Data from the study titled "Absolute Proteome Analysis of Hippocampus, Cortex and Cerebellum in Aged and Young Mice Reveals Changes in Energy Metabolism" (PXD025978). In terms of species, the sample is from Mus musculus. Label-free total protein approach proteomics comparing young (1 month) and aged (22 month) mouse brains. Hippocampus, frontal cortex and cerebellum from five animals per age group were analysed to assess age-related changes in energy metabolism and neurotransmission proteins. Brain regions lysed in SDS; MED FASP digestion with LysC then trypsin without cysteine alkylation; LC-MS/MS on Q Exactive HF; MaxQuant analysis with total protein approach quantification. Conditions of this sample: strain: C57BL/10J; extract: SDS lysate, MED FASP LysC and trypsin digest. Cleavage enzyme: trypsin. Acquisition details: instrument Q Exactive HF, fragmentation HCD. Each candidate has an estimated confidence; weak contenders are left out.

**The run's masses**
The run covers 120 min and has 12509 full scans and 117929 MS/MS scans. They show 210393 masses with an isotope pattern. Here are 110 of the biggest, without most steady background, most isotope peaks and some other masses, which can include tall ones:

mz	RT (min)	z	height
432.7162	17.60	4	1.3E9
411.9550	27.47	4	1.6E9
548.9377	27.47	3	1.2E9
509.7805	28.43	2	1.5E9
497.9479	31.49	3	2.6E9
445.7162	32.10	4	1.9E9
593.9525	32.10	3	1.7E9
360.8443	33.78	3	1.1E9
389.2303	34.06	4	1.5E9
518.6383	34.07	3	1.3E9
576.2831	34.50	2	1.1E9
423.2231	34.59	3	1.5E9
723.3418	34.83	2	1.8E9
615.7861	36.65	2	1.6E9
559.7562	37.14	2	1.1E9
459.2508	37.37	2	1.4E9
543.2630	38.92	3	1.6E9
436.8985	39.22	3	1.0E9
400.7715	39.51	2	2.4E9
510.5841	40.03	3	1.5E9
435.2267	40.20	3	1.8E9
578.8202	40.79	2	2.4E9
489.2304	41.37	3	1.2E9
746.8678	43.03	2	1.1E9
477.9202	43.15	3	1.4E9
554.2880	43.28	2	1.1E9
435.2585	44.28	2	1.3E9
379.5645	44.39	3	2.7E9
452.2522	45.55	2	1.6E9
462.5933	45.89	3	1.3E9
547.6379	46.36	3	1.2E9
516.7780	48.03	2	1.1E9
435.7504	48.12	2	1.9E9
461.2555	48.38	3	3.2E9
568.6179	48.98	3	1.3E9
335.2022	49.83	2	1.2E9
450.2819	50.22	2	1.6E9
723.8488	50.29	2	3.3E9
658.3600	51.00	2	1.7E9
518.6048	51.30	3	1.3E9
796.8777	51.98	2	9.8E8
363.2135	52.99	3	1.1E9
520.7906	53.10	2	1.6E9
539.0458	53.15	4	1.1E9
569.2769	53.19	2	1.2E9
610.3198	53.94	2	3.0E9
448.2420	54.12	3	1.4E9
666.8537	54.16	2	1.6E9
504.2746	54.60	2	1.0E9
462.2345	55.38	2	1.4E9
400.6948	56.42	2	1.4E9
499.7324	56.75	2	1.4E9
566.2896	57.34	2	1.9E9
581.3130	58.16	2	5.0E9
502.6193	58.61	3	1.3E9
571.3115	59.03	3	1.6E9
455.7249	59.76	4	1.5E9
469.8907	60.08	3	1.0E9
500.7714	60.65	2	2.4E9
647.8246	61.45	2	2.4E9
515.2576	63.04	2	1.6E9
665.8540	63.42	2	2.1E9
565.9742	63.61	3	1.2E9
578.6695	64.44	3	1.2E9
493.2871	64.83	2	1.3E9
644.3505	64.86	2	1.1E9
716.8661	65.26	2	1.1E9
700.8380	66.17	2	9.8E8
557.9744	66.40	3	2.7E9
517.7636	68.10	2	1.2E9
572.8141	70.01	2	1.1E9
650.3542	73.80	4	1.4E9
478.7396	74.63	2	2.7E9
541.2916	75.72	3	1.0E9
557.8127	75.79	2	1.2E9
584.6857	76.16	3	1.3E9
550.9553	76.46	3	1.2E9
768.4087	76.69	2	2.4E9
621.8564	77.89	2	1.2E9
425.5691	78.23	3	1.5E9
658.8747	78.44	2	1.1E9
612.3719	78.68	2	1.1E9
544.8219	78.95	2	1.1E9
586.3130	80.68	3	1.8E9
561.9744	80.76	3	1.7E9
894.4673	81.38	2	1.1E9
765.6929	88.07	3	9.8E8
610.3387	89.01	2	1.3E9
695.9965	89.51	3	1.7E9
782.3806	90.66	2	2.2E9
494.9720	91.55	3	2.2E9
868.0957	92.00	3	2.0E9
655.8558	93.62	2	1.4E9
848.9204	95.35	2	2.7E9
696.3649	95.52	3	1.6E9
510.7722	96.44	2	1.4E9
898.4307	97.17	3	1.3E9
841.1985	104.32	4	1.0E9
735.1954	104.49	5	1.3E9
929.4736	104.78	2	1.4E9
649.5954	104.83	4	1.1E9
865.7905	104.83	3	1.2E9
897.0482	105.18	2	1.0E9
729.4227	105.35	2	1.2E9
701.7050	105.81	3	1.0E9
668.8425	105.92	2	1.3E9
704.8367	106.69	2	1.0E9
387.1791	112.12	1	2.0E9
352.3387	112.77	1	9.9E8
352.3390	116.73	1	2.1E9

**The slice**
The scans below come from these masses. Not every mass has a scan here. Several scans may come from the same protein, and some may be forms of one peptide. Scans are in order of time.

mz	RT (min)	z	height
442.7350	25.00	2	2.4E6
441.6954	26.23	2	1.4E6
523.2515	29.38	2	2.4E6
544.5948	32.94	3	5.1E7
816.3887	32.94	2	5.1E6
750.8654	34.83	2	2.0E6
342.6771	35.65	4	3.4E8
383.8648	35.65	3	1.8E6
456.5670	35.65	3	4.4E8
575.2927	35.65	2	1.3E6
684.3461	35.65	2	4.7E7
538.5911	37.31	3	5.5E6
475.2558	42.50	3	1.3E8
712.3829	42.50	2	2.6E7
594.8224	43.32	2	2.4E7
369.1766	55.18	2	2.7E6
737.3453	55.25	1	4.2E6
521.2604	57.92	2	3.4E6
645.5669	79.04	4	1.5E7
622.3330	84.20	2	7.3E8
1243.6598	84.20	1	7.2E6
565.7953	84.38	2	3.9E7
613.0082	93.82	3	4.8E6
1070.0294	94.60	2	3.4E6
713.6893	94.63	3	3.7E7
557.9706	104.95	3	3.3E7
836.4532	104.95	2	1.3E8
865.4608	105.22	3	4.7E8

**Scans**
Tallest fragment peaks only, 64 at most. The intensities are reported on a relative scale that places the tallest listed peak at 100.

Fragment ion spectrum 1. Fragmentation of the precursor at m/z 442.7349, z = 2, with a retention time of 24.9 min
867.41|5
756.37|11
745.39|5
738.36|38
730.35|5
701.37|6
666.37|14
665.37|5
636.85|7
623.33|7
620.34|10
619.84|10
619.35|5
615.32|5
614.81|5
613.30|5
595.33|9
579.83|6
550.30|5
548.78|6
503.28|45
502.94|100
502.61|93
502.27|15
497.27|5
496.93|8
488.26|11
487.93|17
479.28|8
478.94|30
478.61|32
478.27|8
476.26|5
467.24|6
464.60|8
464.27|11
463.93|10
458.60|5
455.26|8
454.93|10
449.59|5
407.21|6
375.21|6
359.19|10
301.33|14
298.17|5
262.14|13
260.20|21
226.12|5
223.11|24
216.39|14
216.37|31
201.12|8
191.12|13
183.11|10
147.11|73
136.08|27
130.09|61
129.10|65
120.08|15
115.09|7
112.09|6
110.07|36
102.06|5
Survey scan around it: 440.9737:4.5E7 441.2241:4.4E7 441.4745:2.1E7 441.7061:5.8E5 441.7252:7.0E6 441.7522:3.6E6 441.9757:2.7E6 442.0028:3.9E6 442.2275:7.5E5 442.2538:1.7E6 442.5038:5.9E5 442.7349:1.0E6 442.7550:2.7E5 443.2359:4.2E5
Ion assignments:
112.09: imm. R-NH3
120.08: imm. F
129.10: y1-H2O
130.09: y1-NH3
147.11: y1
191.12: a2
262.14: y2
375.21: b3
407.21: y6++
476.26: b4
595.33: a5
623.33: b5
738.36: b6
Call: AFRTFDK
Conf.: confident

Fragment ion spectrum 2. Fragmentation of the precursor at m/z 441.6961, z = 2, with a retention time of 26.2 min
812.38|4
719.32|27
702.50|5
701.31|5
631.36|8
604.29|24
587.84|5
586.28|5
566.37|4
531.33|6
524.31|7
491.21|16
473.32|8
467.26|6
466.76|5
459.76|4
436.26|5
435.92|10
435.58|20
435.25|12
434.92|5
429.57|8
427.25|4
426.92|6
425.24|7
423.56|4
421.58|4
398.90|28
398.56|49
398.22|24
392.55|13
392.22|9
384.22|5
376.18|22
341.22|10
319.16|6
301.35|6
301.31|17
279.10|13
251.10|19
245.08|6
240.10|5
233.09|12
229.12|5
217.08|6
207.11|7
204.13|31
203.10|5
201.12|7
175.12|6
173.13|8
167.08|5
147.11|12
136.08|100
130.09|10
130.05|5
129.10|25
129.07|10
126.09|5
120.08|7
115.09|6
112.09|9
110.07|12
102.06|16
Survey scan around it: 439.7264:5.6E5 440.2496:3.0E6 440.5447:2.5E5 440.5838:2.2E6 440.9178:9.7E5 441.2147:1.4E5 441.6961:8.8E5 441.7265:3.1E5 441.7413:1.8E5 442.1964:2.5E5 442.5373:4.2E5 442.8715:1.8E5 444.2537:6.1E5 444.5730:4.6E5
Ion assignments:
129.10: y1-H2O
130.09: y1-NH3
136.08: imm. Y
147.11: y1
204.13: y2
251.10: a2
279.10: b2
319.16: y3
376.18: y4
491.21: y5
586.28: y6-H2O
604.29: y6
701.31: y7-H2O
719.32: y7
Call: YDLDGDGK
Conf.: confident

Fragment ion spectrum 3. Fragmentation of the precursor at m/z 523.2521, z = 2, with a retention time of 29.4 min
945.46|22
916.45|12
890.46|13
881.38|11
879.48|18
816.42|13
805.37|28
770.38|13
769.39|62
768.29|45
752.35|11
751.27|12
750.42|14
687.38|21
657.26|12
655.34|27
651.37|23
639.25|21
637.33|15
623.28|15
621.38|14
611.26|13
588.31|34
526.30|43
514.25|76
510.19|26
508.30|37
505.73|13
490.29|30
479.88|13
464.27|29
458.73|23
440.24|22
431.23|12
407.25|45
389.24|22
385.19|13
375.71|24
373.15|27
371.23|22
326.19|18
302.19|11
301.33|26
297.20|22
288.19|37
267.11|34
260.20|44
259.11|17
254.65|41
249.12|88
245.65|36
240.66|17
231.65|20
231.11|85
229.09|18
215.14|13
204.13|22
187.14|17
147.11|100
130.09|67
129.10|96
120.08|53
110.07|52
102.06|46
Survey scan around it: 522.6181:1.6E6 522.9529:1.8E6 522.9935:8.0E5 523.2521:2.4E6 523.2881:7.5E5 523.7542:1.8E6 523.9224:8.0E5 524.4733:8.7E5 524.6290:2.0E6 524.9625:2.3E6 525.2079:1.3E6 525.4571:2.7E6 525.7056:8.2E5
Ion assignments:
102.06: a1
110.07: imm. H
120.08: imm. F
129.10: y1-H2O
130.09: y1-NH3
147.11: y1
249.12: a2
259.11: b2-H2O
260.20: y2
267.11: EH internal
371.23: y3-H2O
373.15: b3-H2O
385.19: y6++
389.24: y3
458.73: y7++
510.19: NEHE internal
514.25: precursor-H2O++
526.30: y4
637.33: y5-H2O
639.25: b5-H2O
655.34: y5
657.26: b5
752.35: y6-NH3
768.29: b6-H2O
769.39: y6
881.38: b7-H2O
916.45: y7
Call: EFNEHELK
Conf.: confident

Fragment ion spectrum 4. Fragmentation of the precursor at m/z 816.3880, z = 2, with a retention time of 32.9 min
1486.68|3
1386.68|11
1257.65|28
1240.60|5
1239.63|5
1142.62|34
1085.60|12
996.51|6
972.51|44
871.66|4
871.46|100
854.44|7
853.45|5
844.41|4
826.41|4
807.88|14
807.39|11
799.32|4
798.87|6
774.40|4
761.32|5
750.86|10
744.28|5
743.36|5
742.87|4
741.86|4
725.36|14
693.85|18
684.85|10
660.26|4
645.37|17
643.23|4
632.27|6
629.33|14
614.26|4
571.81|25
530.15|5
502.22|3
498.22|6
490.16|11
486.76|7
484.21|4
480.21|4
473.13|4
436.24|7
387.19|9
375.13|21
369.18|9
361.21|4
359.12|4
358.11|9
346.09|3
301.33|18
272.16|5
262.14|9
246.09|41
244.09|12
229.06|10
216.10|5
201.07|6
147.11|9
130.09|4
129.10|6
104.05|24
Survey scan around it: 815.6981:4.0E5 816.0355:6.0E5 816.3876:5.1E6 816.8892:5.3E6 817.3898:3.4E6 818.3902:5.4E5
Ion assignments:
104.05: imm. M
129.10: y1-H2O
130.09: y1-NH3
147.11: y1
216.10: NE-CO internal
229.06: b2-NH3
244.09: NE internal
246.09: b2
262.14: y2
272.16: GLT internal
358.11: b3-NH3
359.12: NED internal
361.21: y3
375.13: b3
387.19: DGLT internal
436.24: y7++
473.13: b4-NH3
486.76: y8++
490.16: b4
530.15: b5-NH3
571.81: y10++
629.33: y11++
632.27: a6
643.23: b6-NH3
645.37: y5
660.26: b6
684.85: y12-H2O++
693.85: y12++
725.36: PEQRVD internal
741.86: y13-H2O++
744.28: b7-NH3
750.86: y13++
761.32: b7
774.40: y6
807.39: precursor-H2O++
807.88: precursor-NH3++
853.45: y7-H2O
854.44: y7-NH3
871.46: y7
972.51: y8
1085.60: y9
1142.62: y10
1239.63: y11-H2O
1257.65: y11
1386.68: y12
Call: MNEDGLTPEQRVDK
Conf.: confident

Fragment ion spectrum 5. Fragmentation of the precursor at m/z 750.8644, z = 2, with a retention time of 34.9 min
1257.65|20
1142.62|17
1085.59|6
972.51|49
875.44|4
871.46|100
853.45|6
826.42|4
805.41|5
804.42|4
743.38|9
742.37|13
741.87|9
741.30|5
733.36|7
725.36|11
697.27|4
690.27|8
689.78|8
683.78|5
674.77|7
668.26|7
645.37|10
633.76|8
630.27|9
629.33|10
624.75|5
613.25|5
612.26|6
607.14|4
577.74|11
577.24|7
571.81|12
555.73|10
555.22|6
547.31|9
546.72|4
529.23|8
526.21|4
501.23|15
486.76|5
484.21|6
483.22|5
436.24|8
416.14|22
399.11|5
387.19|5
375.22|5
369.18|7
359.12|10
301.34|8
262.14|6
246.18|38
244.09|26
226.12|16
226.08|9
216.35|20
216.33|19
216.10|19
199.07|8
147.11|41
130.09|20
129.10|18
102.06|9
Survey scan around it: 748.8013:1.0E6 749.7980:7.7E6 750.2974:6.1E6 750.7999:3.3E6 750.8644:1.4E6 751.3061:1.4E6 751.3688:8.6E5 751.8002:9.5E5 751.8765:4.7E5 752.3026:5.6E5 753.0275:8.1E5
Compared with scan 4, the neutral mass is about 131.05 Da lighter. The peaks in common include that scan's y7++, y8, y8++, y9, y10, y10++, y11 and y11++. Shifted by that mass: that scan's b3 to 244.09 (b2 here), b4 to 359.12 (b3 here), b6 to 529.23 (b5 here), b7 to 630.27 (b6 here).
Ion assignments:
102.06: imm. E
129.10: y1-H2O
130.09: y1-NH3
147.11: y1
216.10: a2
226.08: b2-H2O
244.09: b2
262.14: y2
359.12: b3
387.19: DGLT internal
399.11: b4-NH3
416.14: b4
436.24: y7++
486.76: y8++
501.23: a5
529.23: b5
571.81: y10++
612.26: b6-H2O
613.25: b6-NH3
629.33: y11++
630.27: b6
645.37: y5
725.36: PEQRVD internal
741.87: precursor-H2O++
742.37: precursor-H2O++ isotope
853.45: y7-H2O
871.46: y7
972.51: y8
1085.59: y9
1142.62: y10
1257.65: y11
Call: NEDGLTPEQRVDK
Conf.: confident

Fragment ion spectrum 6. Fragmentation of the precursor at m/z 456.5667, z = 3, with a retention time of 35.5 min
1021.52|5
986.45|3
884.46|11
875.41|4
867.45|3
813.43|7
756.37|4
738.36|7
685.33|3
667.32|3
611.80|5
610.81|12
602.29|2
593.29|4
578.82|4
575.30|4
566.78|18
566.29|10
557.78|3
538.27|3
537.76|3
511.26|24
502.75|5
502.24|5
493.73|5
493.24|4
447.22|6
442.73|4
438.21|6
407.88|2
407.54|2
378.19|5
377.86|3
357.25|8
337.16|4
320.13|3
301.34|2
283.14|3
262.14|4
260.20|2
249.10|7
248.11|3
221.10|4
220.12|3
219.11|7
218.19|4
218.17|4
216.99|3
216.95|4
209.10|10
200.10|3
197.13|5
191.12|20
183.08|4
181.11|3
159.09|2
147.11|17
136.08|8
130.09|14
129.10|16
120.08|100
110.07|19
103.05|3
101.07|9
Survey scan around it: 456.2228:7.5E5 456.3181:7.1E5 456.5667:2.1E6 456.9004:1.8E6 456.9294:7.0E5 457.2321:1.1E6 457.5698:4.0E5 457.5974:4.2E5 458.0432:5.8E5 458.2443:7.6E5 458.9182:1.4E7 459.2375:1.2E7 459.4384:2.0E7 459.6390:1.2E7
Ion assignments:
101.07: imm. Q
110.07: imm. H
120.08: imm. F
129.10: y1-H2O
130.09: y1-NH3
147.11: y1
181.11: HA-CO internal
191.12: a2
200.10: AQ internal
209.10: HA internal
219.11: b2
262.14: y2
337.16: AQH internal
407.54: y10+++
407.88: y10+++ isotope
442.73: y7++
502.75: y8-NH3++
511.26: y8++
566.29: y9-H2O++
566.78: y9-NH3++
575.30: y9++
602.29: b10-H2O++
610.81: y10++
813.43: y6
884.46: y7
1021.52: y8
Call: FAQHAFRTFDK
Conf.: confident

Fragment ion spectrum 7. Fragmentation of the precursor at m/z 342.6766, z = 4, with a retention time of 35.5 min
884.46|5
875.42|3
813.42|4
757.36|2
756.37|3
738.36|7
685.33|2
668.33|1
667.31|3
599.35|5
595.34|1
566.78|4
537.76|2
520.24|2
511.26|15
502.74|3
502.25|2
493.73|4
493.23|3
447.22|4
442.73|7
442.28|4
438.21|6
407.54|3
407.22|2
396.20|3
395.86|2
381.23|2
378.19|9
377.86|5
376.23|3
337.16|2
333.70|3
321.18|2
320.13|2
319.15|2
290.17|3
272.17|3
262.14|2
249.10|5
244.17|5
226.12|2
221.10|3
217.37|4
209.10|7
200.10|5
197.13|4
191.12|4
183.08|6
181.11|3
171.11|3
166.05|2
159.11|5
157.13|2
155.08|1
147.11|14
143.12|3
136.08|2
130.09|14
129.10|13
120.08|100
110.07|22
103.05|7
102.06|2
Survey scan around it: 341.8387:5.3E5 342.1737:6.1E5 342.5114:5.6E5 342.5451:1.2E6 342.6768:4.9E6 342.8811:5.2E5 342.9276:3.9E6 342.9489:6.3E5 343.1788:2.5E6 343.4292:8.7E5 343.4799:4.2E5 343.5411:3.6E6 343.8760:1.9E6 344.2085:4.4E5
Same neutral mass as scan 6, in a different charge state and at about the same time. Recurring here: scan 6's y1, y2, y6, y7, y7++, y8++ and y10+++.
Ion assignments:
110.07: imm. H
120.08: imm. F
129.10: y1-H2O
130.09: y1-NH3
147.11: y1
181.11: HA-CO internal
191.12: a2
200.10: AQ internal
209.10: HA internal
262.14: y2
337.16: AQH internal
407.22: y6++
407.54: y10+++
442.73: y7++
511.26: y8++
566.78: y9-NH3++
813.42: y6
884.46: y7
Call: FAQHAFRTFDK
Conf.: confident

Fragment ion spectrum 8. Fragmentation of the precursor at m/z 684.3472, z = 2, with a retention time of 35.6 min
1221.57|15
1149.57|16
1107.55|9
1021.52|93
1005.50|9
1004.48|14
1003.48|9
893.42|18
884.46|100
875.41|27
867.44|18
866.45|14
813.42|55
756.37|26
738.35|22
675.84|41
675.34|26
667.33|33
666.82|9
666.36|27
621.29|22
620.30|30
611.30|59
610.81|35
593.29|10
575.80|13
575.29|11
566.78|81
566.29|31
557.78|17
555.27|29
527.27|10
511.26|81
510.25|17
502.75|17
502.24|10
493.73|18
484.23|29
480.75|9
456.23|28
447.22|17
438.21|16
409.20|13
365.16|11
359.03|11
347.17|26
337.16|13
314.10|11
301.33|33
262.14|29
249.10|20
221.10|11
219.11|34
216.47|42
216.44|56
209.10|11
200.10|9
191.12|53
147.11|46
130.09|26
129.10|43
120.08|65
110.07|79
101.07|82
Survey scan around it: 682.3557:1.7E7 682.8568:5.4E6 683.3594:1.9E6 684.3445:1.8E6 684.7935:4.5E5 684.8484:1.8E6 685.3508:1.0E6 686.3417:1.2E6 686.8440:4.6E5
The same neutral mass as scan 6, at another charge and at about the same time. Recurring here: scan 6's y1, y2, y6, y7, y8, y8++, y9++ and y10++.
Ion assignments:
101.07: imm. Q
110.07: imm. H
120.08: imm. F
129.10: y1-H2O
130.09: y1-NH3
147.11: y1
191.12: a2
200.10: AQ internal
209.10: HA internal
219.11: b2
262.14: y2
337.16: AQH internal
347.17: b3
409.20: y3
456.23: a4
484.23: b4
502.75: y8-NH3++
510.25: y4
511.26: y8++
527.27: a5
555.27: b5
566.29: y9-H2O++
566.78: y9-NH3++
575.29: y9++
575.80: y9++ isotope
610.81: y10++
611.30: b10++
666.36: y5
675.34: precursor-H2O++
675.84: precursor-NH3++
813.42: y6
866.45: y7-H2O
867.44: y7-NH3
884.46: y7
1021.52: y8
1149.57: y9
1221.57: b10
Call: FAQHAFRTFDK
Conf.: confident

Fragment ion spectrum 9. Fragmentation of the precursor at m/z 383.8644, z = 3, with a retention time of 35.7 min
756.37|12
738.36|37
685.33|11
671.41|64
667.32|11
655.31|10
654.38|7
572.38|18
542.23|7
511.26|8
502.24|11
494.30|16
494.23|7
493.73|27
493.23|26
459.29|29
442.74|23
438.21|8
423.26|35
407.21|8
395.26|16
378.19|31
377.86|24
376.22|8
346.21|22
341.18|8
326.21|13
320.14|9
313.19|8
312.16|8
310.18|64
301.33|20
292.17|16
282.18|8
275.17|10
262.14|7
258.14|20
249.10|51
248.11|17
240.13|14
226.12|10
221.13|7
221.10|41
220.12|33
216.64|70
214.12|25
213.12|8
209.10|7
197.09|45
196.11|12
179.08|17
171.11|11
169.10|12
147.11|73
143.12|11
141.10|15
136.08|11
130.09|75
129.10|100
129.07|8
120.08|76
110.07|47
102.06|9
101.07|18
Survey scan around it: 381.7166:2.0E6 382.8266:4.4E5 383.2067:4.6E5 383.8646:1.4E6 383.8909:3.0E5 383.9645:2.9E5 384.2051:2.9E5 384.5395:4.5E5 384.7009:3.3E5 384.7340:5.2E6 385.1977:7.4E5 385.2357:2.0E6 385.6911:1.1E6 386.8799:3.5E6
Against scan 7, the neutral mass is about 218.11 Da lighter. The two peak together, so the shorter may have broken off the longer in the ion source. Recurring here: scan 7's y1, y2, y6++ and y7++.
Ion assignments:
101.07: a1
110.07: imm. H
120.08: imm. F
129.10: y1-H2O
130.09: y1-NH3
147.11: y1
248.11: b2-H2O
249.10: b2-NH3
262.14: y2
312.16: b5-NH3++
320.14: b3-NH3
341.18: y8+++
377.86: precursor-H2O+++
378.19: precursor-NH3+++
407.21: y6++
442.74: y7++
493.23: y4-NH3
493.73: b8-NH3++
502.24: b8++
Call: QHAFRTFDK
Conf.: confident

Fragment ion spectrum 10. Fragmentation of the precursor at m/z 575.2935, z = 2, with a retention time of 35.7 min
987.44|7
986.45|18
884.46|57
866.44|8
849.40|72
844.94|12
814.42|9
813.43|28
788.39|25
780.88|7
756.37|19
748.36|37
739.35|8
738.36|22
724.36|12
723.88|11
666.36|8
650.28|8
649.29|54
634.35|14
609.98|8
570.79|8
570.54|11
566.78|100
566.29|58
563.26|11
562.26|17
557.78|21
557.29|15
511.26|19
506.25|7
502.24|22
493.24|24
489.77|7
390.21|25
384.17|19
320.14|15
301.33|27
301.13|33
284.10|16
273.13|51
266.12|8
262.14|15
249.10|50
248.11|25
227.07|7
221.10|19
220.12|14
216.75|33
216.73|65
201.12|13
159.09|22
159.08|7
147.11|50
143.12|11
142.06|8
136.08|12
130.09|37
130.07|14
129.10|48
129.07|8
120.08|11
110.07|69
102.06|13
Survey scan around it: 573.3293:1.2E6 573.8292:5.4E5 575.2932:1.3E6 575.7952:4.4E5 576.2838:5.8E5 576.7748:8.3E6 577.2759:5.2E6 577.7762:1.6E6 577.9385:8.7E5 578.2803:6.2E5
The same neutral mass as scan 9, at another charge and at about the same time. The peaks in common include that scan's b8++, y1 and y2.
Ion assignments:
110.07: imm. H
120.08: imm. F
129.10: y1-H2O
130.09: y1-NH3
147.11: y1
248.11: b2-H2O
249.10: b2-NH3
262.14: y2
266.12: b2
320.14: b3-NH3
502.24: b8++
511.26: y8++
566.29: precursor-H2O++
566.78: precursor-NH3++
666.36: y5
724.36: b6-NH3
813.43: y6
884.46: y7
986.45: b8-NH3
Call: QHAFRTFDK
Conf.: confident

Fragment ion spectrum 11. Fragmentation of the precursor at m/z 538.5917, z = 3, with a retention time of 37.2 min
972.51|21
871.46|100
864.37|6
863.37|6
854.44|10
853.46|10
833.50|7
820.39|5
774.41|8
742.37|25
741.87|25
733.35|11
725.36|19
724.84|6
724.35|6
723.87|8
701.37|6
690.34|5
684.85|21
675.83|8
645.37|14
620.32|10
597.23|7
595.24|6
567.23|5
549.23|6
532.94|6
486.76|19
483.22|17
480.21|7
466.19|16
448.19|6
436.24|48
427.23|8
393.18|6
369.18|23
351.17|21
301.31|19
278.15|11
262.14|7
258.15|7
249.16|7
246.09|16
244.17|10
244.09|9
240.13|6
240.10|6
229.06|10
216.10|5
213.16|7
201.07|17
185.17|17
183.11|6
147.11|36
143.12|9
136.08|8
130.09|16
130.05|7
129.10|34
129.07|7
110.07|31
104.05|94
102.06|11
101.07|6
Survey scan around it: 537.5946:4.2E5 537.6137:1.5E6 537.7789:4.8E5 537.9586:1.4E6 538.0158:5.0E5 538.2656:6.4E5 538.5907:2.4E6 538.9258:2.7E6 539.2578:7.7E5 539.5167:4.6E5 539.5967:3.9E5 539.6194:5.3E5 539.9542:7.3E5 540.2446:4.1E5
Against scan 4, the neutral mass is about 18.01 Da lighter. The peaks in common include that scan's y1, y2, y5, y6, y7, y7++, y8 and y8++. Moved by the same mass, divided by the ion's charge: that scan's y11++ to 620.32, y12++ to 684.85, y13++ to 741.87.
Ion assignments:
101.07: imm. Q
102.06: imm. E
104.05: imm. M
129.10: y1-H2O
130.09: y1-NH3
147.11: y1
216.10: NE-CO internal
229.06: b2-NH3
244.09: NE internal
246.09: b2
262.14: y2
369.18: D(-h2o)GLT internal
427.23: y7-H2O++
436.24: y7++
486.76: y8++
620.32: y11++
645.37: y5
675.83: y12-H2O++
684.85: y12++
725.36: PEQRVD internal
733.35: y13-NH3++
741.87: y13++
742.37: y13++ isotope
774.41: y6
853.46: y7-H2O
854.44: y7-NH3
871.46: y7
972.51: y8
Call: MNED(-h2o)GLTPEQRVDK
Conf.: probable

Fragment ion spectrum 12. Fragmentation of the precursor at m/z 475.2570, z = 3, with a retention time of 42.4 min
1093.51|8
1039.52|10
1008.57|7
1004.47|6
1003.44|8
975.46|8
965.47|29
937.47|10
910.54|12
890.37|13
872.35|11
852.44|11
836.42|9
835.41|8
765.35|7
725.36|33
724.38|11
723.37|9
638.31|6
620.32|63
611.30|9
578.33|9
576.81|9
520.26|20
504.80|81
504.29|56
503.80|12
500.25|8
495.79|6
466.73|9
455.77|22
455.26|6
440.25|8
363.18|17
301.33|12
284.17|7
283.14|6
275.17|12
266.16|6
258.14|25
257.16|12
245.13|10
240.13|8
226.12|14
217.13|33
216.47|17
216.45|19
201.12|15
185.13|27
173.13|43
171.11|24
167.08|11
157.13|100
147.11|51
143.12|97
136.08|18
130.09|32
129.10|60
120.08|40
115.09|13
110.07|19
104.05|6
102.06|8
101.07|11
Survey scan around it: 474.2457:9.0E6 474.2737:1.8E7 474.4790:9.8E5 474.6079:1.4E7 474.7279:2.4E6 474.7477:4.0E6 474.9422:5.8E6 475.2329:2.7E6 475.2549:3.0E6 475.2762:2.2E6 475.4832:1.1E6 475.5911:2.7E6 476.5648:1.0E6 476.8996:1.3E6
Ion assignments:
101.07: imm. Q
102.06: imm. E
120.08: imm. F
129.10: y1-H2O
130.09: y1-NH3
147.11: y1
157.13: a2
185.13: b2
257.16: y2-H2O
258.14: y2-NH3
275.17: y2
520.26: y9++
576.81: y10++
620.32: y11++
638.31: y5
1039.52: y9
Call: ALSITSRGSFEQK
Conf.: confident

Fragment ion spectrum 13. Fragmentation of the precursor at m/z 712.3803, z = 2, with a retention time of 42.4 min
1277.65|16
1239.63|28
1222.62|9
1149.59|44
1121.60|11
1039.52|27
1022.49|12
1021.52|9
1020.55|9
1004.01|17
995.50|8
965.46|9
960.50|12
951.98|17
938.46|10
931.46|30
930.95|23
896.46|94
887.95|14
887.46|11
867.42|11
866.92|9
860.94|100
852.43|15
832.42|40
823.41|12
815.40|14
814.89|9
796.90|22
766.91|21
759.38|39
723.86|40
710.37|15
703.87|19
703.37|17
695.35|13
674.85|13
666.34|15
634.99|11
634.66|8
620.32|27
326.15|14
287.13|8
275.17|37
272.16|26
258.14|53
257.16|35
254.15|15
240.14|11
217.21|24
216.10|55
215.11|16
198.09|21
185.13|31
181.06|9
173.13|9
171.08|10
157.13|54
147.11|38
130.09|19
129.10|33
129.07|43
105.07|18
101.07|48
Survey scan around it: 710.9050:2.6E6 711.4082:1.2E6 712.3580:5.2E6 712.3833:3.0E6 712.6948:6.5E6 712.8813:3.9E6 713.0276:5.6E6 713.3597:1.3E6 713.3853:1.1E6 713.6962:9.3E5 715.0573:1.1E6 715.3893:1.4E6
The same neutral mass as scan 12, at another charge and at about the same time. Shared peaks include scan 12's b2, y1, y2, y9 and y11++.
Ion assignments:
101.07: imm. Q
129.10: y1-H2O
130.09: y1-NH3
147.11: y1
157.13: a2
185.13: b2
254.15: b3-H2O
257.16: y2-H2O
258.14: y2-NH3
272.16: b3
275.17: y2
620.32: y11++
703.37: precursor-H2O++
703.87: precursor-NH3++
938.46: y8
1020.55: b10
1022.49: y9-NH3
1039.52: y9
1121.60: a11
1149.59: b11
1222.62: y11-NH3
1239.63: y11
1277.65: b12
Call: ALSITSRGSFEQK
Conf.: confident

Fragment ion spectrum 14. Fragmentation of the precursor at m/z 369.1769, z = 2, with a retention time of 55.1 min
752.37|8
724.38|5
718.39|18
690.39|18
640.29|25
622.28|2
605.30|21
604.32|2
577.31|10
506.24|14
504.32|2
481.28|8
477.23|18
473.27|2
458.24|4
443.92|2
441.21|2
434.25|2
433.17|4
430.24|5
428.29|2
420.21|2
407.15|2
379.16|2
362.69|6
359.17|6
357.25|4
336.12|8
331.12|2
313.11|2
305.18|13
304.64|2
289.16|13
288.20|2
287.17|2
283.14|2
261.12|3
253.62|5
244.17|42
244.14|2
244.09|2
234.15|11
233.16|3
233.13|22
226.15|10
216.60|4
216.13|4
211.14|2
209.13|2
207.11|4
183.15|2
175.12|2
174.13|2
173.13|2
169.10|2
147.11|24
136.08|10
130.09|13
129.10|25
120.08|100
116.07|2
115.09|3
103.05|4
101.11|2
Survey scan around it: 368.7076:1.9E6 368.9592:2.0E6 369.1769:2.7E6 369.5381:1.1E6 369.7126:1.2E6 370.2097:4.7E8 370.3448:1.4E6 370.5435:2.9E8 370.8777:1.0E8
Ion assignments:
101.11: imm. K
129.10: y1-H2O
130.09: y1-NH3
136.08: imm. Y
147.11: y1
216.13: y2-H2O
233.13: a2
234.15: y2
244.09: GDA internal
261.12: b2
287.17: y3-H2O
305.18: y3
331.12: GDAS internal
336.12: YGD internal
407.15: YGDA internal
420.21: y4
433.17: b4
477.23: y5
622.28: y6-H2O
640.29: y6
Call: PYGDASK
Conf.: confident

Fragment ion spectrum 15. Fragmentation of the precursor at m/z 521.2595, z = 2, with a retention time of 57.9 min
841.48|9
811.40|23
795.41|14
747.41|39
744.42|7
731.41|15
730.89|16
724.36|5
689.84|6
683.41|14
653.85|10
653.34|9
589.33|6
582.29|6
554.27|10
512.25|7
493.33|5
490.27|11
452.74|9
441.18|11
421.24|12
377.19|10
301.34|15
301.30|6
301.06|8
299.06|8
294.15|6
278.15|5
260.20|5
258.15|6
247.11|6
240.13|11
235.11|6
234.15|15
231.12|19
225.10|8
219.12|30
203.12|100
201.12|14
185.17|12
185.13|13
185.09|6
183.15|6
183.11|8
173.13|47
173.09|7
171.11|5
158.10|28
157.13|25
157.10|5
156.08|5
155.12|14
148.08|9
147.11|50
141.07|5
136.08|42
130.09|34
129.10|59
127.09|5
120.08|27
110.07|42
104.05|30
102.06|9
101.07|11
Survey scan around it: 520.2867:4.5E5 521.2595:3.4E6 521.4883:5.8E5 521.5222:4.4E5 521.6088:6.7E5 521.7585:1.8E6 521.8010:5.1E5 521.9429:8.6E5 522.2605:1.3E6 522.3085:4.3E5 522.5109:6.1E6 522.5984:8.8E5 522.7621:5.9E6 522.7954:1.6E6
Ion assignments:
104.05: imm. M
129.10: y1-H2O
130.09: y1-NH3
147.11: y1
203.12: a2
231.12: b2
240.13: VGT-H2O internal
258.15: VGT internal
294.15: y2
377.19: y3-CH4SO
441.18: y3
490.27: y4-CH4SO
512.25: precursor-H2O++
554.27: y4
653.34: y5
747.41: y7-CH4SO
811.40: y7
Call: MVGTVIM(ox)M(ox)K
Conf.: confident

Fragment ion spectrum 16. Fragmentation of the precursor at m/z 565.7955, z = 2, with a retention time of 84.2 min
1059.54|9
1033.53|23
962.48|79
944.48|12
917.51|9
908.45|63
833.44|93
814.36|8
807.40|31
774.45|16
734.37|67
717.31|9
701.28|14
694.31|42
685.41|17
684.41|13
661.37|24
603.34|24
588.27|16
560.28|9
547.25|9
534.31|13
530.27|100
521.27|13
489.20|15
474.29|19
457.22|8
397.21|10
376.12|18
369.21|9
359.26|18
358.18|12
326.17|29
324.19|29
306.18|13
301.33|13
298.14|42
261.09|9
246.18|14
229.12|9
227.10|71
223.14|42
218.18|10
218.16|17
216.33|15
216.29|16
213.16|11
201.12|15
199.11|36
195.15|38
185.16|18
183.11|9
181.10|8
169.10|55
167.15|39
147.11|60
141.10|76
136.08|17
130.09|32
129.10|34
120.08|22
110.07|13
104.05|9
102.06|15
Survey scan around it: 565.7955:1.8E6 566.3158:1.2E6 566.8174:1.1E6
Ion assignments:
102.06: imm. E
104.05: imm. M
129.10: y1-H2O
130.09: y1-NH3
141.10: a2
147.11: y1
169.10: b2
185.16: LV-CO internal
199.11: PE-CO internal
201.12: EV-CO internal
213.16: LV internal
227.10: PE internal
229.12: EV internal
246.18: y2
261.09: ME internal
298.14: b3
326.17: PEV internal
359.26: y3
369.21: a4
376.12: MED internal
397.21: b4
474.29: y4
489.20: EVME internal
521.27: y9-H2O++
530.27: y9++
603.34: y5
701.28: PEVMED internal
734.37: y6
833.44: y7
944.48: y8-H2O
962.48: y8
1059.54: y9
Call: APEVMEDLVK
Conf.: probable

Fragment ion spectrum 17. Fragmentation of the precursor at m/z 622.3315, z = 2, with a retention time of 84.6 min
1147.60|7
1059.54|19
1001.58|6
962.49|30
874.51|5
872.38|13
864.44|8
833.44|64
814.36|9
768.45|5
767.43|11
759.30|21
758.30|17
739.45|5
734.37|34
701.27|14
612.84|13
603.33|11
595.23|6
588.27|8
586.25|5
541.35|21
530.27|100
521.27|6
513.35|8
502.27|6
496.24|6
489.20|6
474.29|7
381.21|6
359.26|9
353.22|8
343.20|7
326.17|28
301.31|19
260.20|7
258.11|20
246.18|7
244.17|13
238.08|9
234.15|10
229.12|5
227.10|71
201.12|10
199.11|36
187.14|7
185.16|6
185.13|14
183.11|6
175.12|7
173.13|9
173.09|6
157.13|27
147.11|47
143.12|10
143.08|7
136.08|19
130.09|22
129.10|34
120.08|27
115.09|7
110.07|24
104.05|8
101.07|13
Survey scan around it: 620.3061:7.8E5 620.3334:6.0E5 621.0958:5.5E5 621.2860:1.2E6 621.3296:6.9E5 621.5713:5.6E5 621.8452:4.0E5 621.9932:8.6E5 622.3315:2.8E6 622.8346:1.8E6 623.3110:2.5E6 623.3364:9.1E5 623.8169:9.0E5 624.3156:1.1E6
Against scan 16, the neutral mass is about 113.07 Da heavier. Shared peaks include that scan's y3, y4, y5, y6, y7, y8, y9 and y9++.
Ion assignments:
104.05: imm. M
129.10: y1-H2O
130.09: y1-NH3
147.11: y1
157.13: a2
185.13: b2
246.18: y2
326.17: PEV internal
359.26: y3
474.29: y4
489.20: EVME internal
521.27: y9-H2O++
530.27: y9++
586.25: PEVME internal
603.33: y5
734.37: y6
833.44: y7
962.49: y8
1059.54: y9
Call: LAPEVMEDLVK
Conf.: confident

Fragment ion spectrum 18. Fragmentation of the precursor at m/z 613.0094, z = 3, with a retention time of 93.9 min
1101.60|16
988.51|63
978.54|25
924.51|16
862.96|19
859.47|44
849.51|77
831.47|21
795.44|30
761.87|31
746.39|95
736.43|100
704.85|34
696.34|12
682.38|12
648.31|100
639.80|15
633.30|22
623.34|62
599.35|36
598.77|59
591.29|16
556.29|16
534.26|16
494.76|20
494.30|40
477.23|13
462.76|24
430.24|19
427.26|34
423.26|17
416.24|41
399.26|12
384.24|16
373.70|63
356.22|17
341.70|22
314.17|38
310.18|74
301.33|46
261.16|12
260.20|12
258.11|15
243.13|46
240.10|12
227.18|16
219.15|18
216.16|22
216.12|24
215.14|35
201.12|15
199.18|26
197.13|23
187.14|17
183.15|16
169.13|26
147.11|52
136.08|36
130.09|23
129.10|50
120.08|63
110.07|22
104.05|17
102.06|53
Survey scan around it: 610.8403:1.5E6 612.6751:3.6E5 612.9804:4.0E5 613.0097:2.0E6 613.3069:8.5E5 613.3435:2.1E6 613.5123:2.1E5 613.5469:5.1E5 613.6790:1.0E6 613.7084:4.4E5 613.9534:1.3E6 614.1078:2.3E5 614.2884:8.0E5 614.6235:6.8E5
Ion assignments:
102.06: imm. E
104.05: imm. M
129.10: y1-H2O
130.09: y1-NH3
136.08: imm. Y
147.11: y1
187.14: a2
197.13: b2-H2O
199.18: II-CO internal
215.14: b2
227.18: II internal
243.13: LE internal
310.18: y2
314.17: IEA internal
356.22: LEI internal
373.70: b6++
423.26: y3
427.26: IIEA internal
430.24: b7++
477.23: EAIY internal
494.30: y4
494.76: b8++
599.35: b5
623.34: y5
736.43: y6
746.39: b6
849.51: y7
859.47: b7
978.54: y8
988.51: b8
1101.60: b9
Call: ITRVEM(ox)LEIIEAIYK
Conf.: confident

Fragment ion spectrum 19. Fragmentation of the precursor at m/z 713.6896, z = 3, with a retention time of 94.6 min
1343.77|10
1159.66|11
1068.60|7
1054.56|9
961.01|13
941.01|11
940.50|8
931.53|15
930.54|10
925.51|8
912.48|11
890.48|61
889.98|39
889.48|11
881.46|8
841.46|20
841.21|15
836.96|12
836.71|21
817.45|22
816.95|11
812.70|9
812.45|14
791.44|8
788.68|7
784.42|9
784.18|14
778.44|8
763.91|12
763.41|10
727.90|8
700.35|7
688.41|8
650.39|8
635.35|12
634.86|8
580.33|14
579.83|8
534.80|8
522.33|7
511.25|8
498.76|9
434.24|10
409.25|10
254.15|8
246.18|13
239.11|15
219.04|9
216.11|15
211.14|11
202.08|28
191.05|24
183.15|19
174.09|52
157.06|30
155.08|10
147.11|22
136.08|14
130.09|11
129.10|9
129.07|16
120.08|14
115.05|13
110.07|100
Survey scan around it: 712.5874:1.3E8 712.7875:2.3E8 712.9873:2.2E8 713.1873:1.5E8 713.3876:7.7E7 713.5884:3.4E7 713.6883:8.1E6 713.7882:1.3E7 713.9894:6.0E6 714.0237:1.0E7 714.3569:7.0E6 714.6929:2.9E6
Ion assignments:
120.08: imm. F
129.10: y1-H2O
130.09: y1-NH3
136.08: imm. Y
147.11: y1
191.05: a2
219.04: b2
246.18: y2
409.25: y3
522.33: y4
650.39: y5
778.44: y6
912.48: y15++
925.51: y7
961.01: y16++
1054.56: y8
Call: DCPSGRLNLEEFQQLYVK
Conf.: confident

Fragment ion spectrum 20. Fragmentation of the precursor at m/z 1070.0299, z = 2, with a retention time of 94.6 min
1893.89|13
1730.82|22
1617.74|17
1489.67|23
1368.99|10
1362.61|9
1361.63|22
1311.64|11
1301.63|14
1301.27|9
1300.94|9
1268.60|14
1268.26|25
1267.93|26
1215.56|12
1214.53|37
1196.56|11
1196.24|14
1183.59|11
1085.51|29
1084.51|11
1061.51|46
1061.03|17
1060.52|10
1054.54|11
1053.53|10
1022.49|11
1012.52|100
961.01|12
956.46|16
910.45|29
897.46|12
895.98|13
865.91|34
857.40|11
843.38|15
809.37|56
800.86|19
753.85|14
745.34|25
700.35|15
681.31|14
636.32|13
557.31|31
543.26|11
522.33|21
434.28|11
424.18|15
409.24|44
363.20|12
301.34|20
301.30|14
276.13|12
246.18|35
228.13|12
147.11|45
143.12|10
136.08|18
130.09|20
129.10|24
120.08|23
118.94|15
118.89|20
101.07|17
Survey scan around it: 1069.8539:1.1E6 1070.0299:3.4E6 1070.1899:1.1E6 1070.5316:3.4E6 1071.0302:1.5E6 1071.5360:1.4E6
The same neutral mass as scan 19, in a different charge state and at about the same time. The peaks in common include scan 19's y1, y2, y3, y4 and y16++.
Ion assignments:
101.07: imm. Q
120.08: imm. F
129.10: y1-H2O
130.09: y1-NH3
136.08: imm. Y
147.11: y1
228.13: LN internal
246.18: y2
276.13: FQ internal
409.24: y3
522.33: y4
543.26: b10++
681.31: b12++
745.34: b13++
800.86: b14-NH3++
809.37: b14++
843.38: b8
857.40: b15-NH3++
865.91: b15++
956.46: b9
961.01: y16++
1012.52: y17++
1061.03: precursor-H2O++
1061.51: precursor-NH3++
1085.51: b10
1183.59: y9
1361.63: b12
1489.67: b13
1617.74: b14
1730.82: b15
1893.89: b16
Call: DCPSGRLNLEEFQQLYVK
Conf.: confident

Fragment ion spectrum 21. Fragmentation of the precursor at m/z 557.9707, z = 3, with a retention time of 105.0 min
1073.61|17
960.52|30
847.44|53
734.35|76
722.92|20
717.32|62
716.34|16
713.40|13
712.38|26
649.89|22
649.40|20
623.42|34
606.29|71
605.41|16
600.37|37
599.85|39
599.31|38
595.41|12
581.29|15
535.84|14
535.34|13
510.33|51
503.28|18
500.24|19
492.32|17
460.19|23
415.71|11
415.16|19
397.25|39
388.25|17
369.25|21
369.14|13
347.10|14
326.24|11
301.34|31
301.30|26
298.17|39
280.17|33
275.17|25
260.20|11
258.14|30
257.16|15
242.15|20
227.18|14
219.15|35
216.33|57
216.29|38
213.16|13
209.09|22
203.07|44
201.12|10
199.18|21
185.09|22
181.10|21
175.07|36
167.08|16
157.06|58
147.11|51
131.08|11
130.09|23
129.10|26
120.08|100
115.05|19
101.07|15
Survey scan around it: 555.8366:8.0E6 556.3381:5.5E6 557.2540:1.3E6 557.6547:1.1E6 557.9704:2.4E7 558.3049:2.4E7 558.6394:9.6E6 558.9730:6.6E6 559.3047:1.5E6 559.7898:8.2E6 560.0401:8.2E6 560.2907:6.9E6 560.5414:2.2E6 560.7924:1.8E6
Ion assignments:
101.07: imm. Q
129.10: y1-H2O
130.09: y1-NH3
147.11: y1
175.07: a2
203.07: b2
257.16: y2-H2O
258.14: y2-NH3
275.17: y2
280.17: PSI-H2O internal
298.17: PSI internal
326.24: IVL internal
347.10: QCD internal
369.14: b4-H2O
388.25: y3
397.25: PSIV internal
415.71: y7-NH3++
460.19: LQCD internal
500.24: b5
503.28: y4
510.33: PSIVL internal
581.29: b6-H2O
599.31: b6
606.29: y5
712.38: b7
716.34: y6-H2O
717.32: y6-NH3
734.35: y6
847.44: y7
960.52: y8
1073.61: y9
Call: SDPSIVLLLQCDIQK
Conf.: confident

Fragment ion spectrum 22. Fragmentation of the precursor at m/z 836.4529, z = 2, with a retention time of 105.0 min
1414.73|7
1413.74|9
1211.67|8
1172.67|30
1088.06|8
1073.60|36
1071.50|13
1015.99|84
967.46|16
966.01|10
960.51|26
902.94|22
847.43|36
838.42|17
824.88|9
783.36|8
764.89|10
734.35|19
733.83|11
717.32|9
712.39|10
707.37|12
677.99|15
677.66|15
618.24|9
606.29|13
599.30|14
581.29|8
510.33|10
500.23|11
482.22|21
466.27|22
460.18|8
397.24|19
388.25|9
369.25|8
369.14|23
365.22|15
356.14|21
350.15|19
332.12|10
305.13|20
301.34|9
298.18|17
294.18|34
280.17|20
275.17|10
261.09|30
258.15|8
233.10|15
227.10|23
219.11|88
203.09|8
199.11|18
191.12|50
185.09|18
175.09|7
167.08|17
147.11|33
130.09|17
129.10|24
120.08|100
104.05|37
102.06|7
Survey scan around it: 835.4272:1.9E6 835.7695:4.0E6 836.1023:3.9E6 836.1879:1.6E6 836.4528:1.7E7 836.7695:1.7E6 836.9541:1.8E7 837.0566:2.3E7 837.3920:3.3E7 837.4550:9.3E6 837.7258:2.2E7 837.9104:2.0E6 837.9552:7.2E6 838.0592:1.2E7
The same neutral mass as scan 21, at another charge and at about the same time. Shared peaks include scan 21's y1, y2, y3, y5, y6, y7, y8 and y9.
Ion assignments:
129.10: y1-H2O
130.09: y1-NH3
147.11: y1
258.15: y2-NH3
275.17: y2
280.17: PSI-H2O internal
298.18: PSI internal
332.12: CDI internal
369.14: b4-H2O
388.25: y3
397.24: PSIV internal
460.18: LQCD internal
482.22: b5-H2O
500.23: b5
510.33: PSIVL internal
581.29: b6-H2O
599.30: b6
606.29: y5
712.39: b7
717.32: y6-NH3
734.35: y6
847.43: y7
960.51: y8
1073.60: y9
1172.67: y10
Call: SDPSIVLLLQCDIQK
Conf.: confident

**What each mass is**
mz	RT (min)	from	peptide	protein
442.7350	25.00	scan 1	AFRTFDK	Vsnl1 (or a close relative)
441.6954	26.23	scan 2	YDLDGDGK	Vsnl1
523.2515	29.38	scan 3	EFNEHELK	Vsnl1
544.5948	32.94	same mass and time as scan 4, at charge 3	MNEDGLTPEQRVDK	Vsnl1
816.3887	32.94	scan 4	MNEDGLTPEQRVDK	Vsnl1
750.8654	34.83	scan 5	NEDGLTPEQRVDK	Vsnl1
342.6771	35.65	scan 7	FAQHAFRTFDK	Vsnl1 (or a close relative)
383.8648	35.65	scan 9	QHAFRTFDK	Vsnl1 (or a close relative)
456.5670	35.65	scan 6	FAQHAFRTFDK	Vsnl1 (or a close relative)
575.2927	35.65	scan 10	QHAFRTFDK	Vsnl1 (or a close relative)
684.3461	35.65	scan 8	FAQHAFRTFDK	Vsnl1 (or a close relative)
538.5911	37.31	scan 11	MNED(-h2o)GLTPEQRVDK	Vsnl1
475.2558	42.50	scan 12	ALSITSRGSFEQK	Vsnl1
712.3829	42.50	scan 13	ALSITSRGSFEQK	Vsnl1
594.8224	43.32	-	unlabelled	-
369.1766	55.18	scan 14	PYGDASK	Vsnl1 (or a close relative)
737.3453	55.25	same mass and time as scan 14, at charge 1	PYGDASK	Vsnl1 (or a close relative)
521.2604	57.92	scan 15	MVGTVIM(ox)M(ox)K	Vsnl1
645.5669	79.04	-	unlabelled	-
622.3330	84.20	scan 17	LAPEVMEDLVK	Vsnl1
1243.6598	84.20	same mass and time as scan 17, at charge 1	LAPEVMEDLVK	Vsnl1
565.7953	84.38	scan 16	APEVMEDLVK	Vsnl1
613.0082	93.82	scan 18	ITRVEM(ox)LEIIEAIYK	Vsnl1
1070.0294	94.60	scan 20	DCPSGRLNLEEFQQLYVK	Vsnl1
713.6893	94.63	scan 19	DCPSGRLNLEEFQQLYVK	Vsnl1
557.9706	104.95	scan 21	SDPSIVLLLQCDIQK	Vsnl1
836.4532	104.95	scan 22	SDPSIVLLLQCDIQK	Vsnl1
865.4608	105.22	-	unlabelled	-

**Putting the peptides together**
- Scans 1, 2, 3, 4, 5, 6, 7, 8, 9, 10, 11, 12, 13, 14, 15, 16, 17, 18, 19, 20, 21 and 22: 15 peptides of Visinin-like protein 1 (Vsnl1, P62761). These scans cover residues 8-18, 21-28, 37-54, 57-74, 88-100, 108-153 and 177-191 of its 191 residues. 4 of the peptides could also come from a close relative.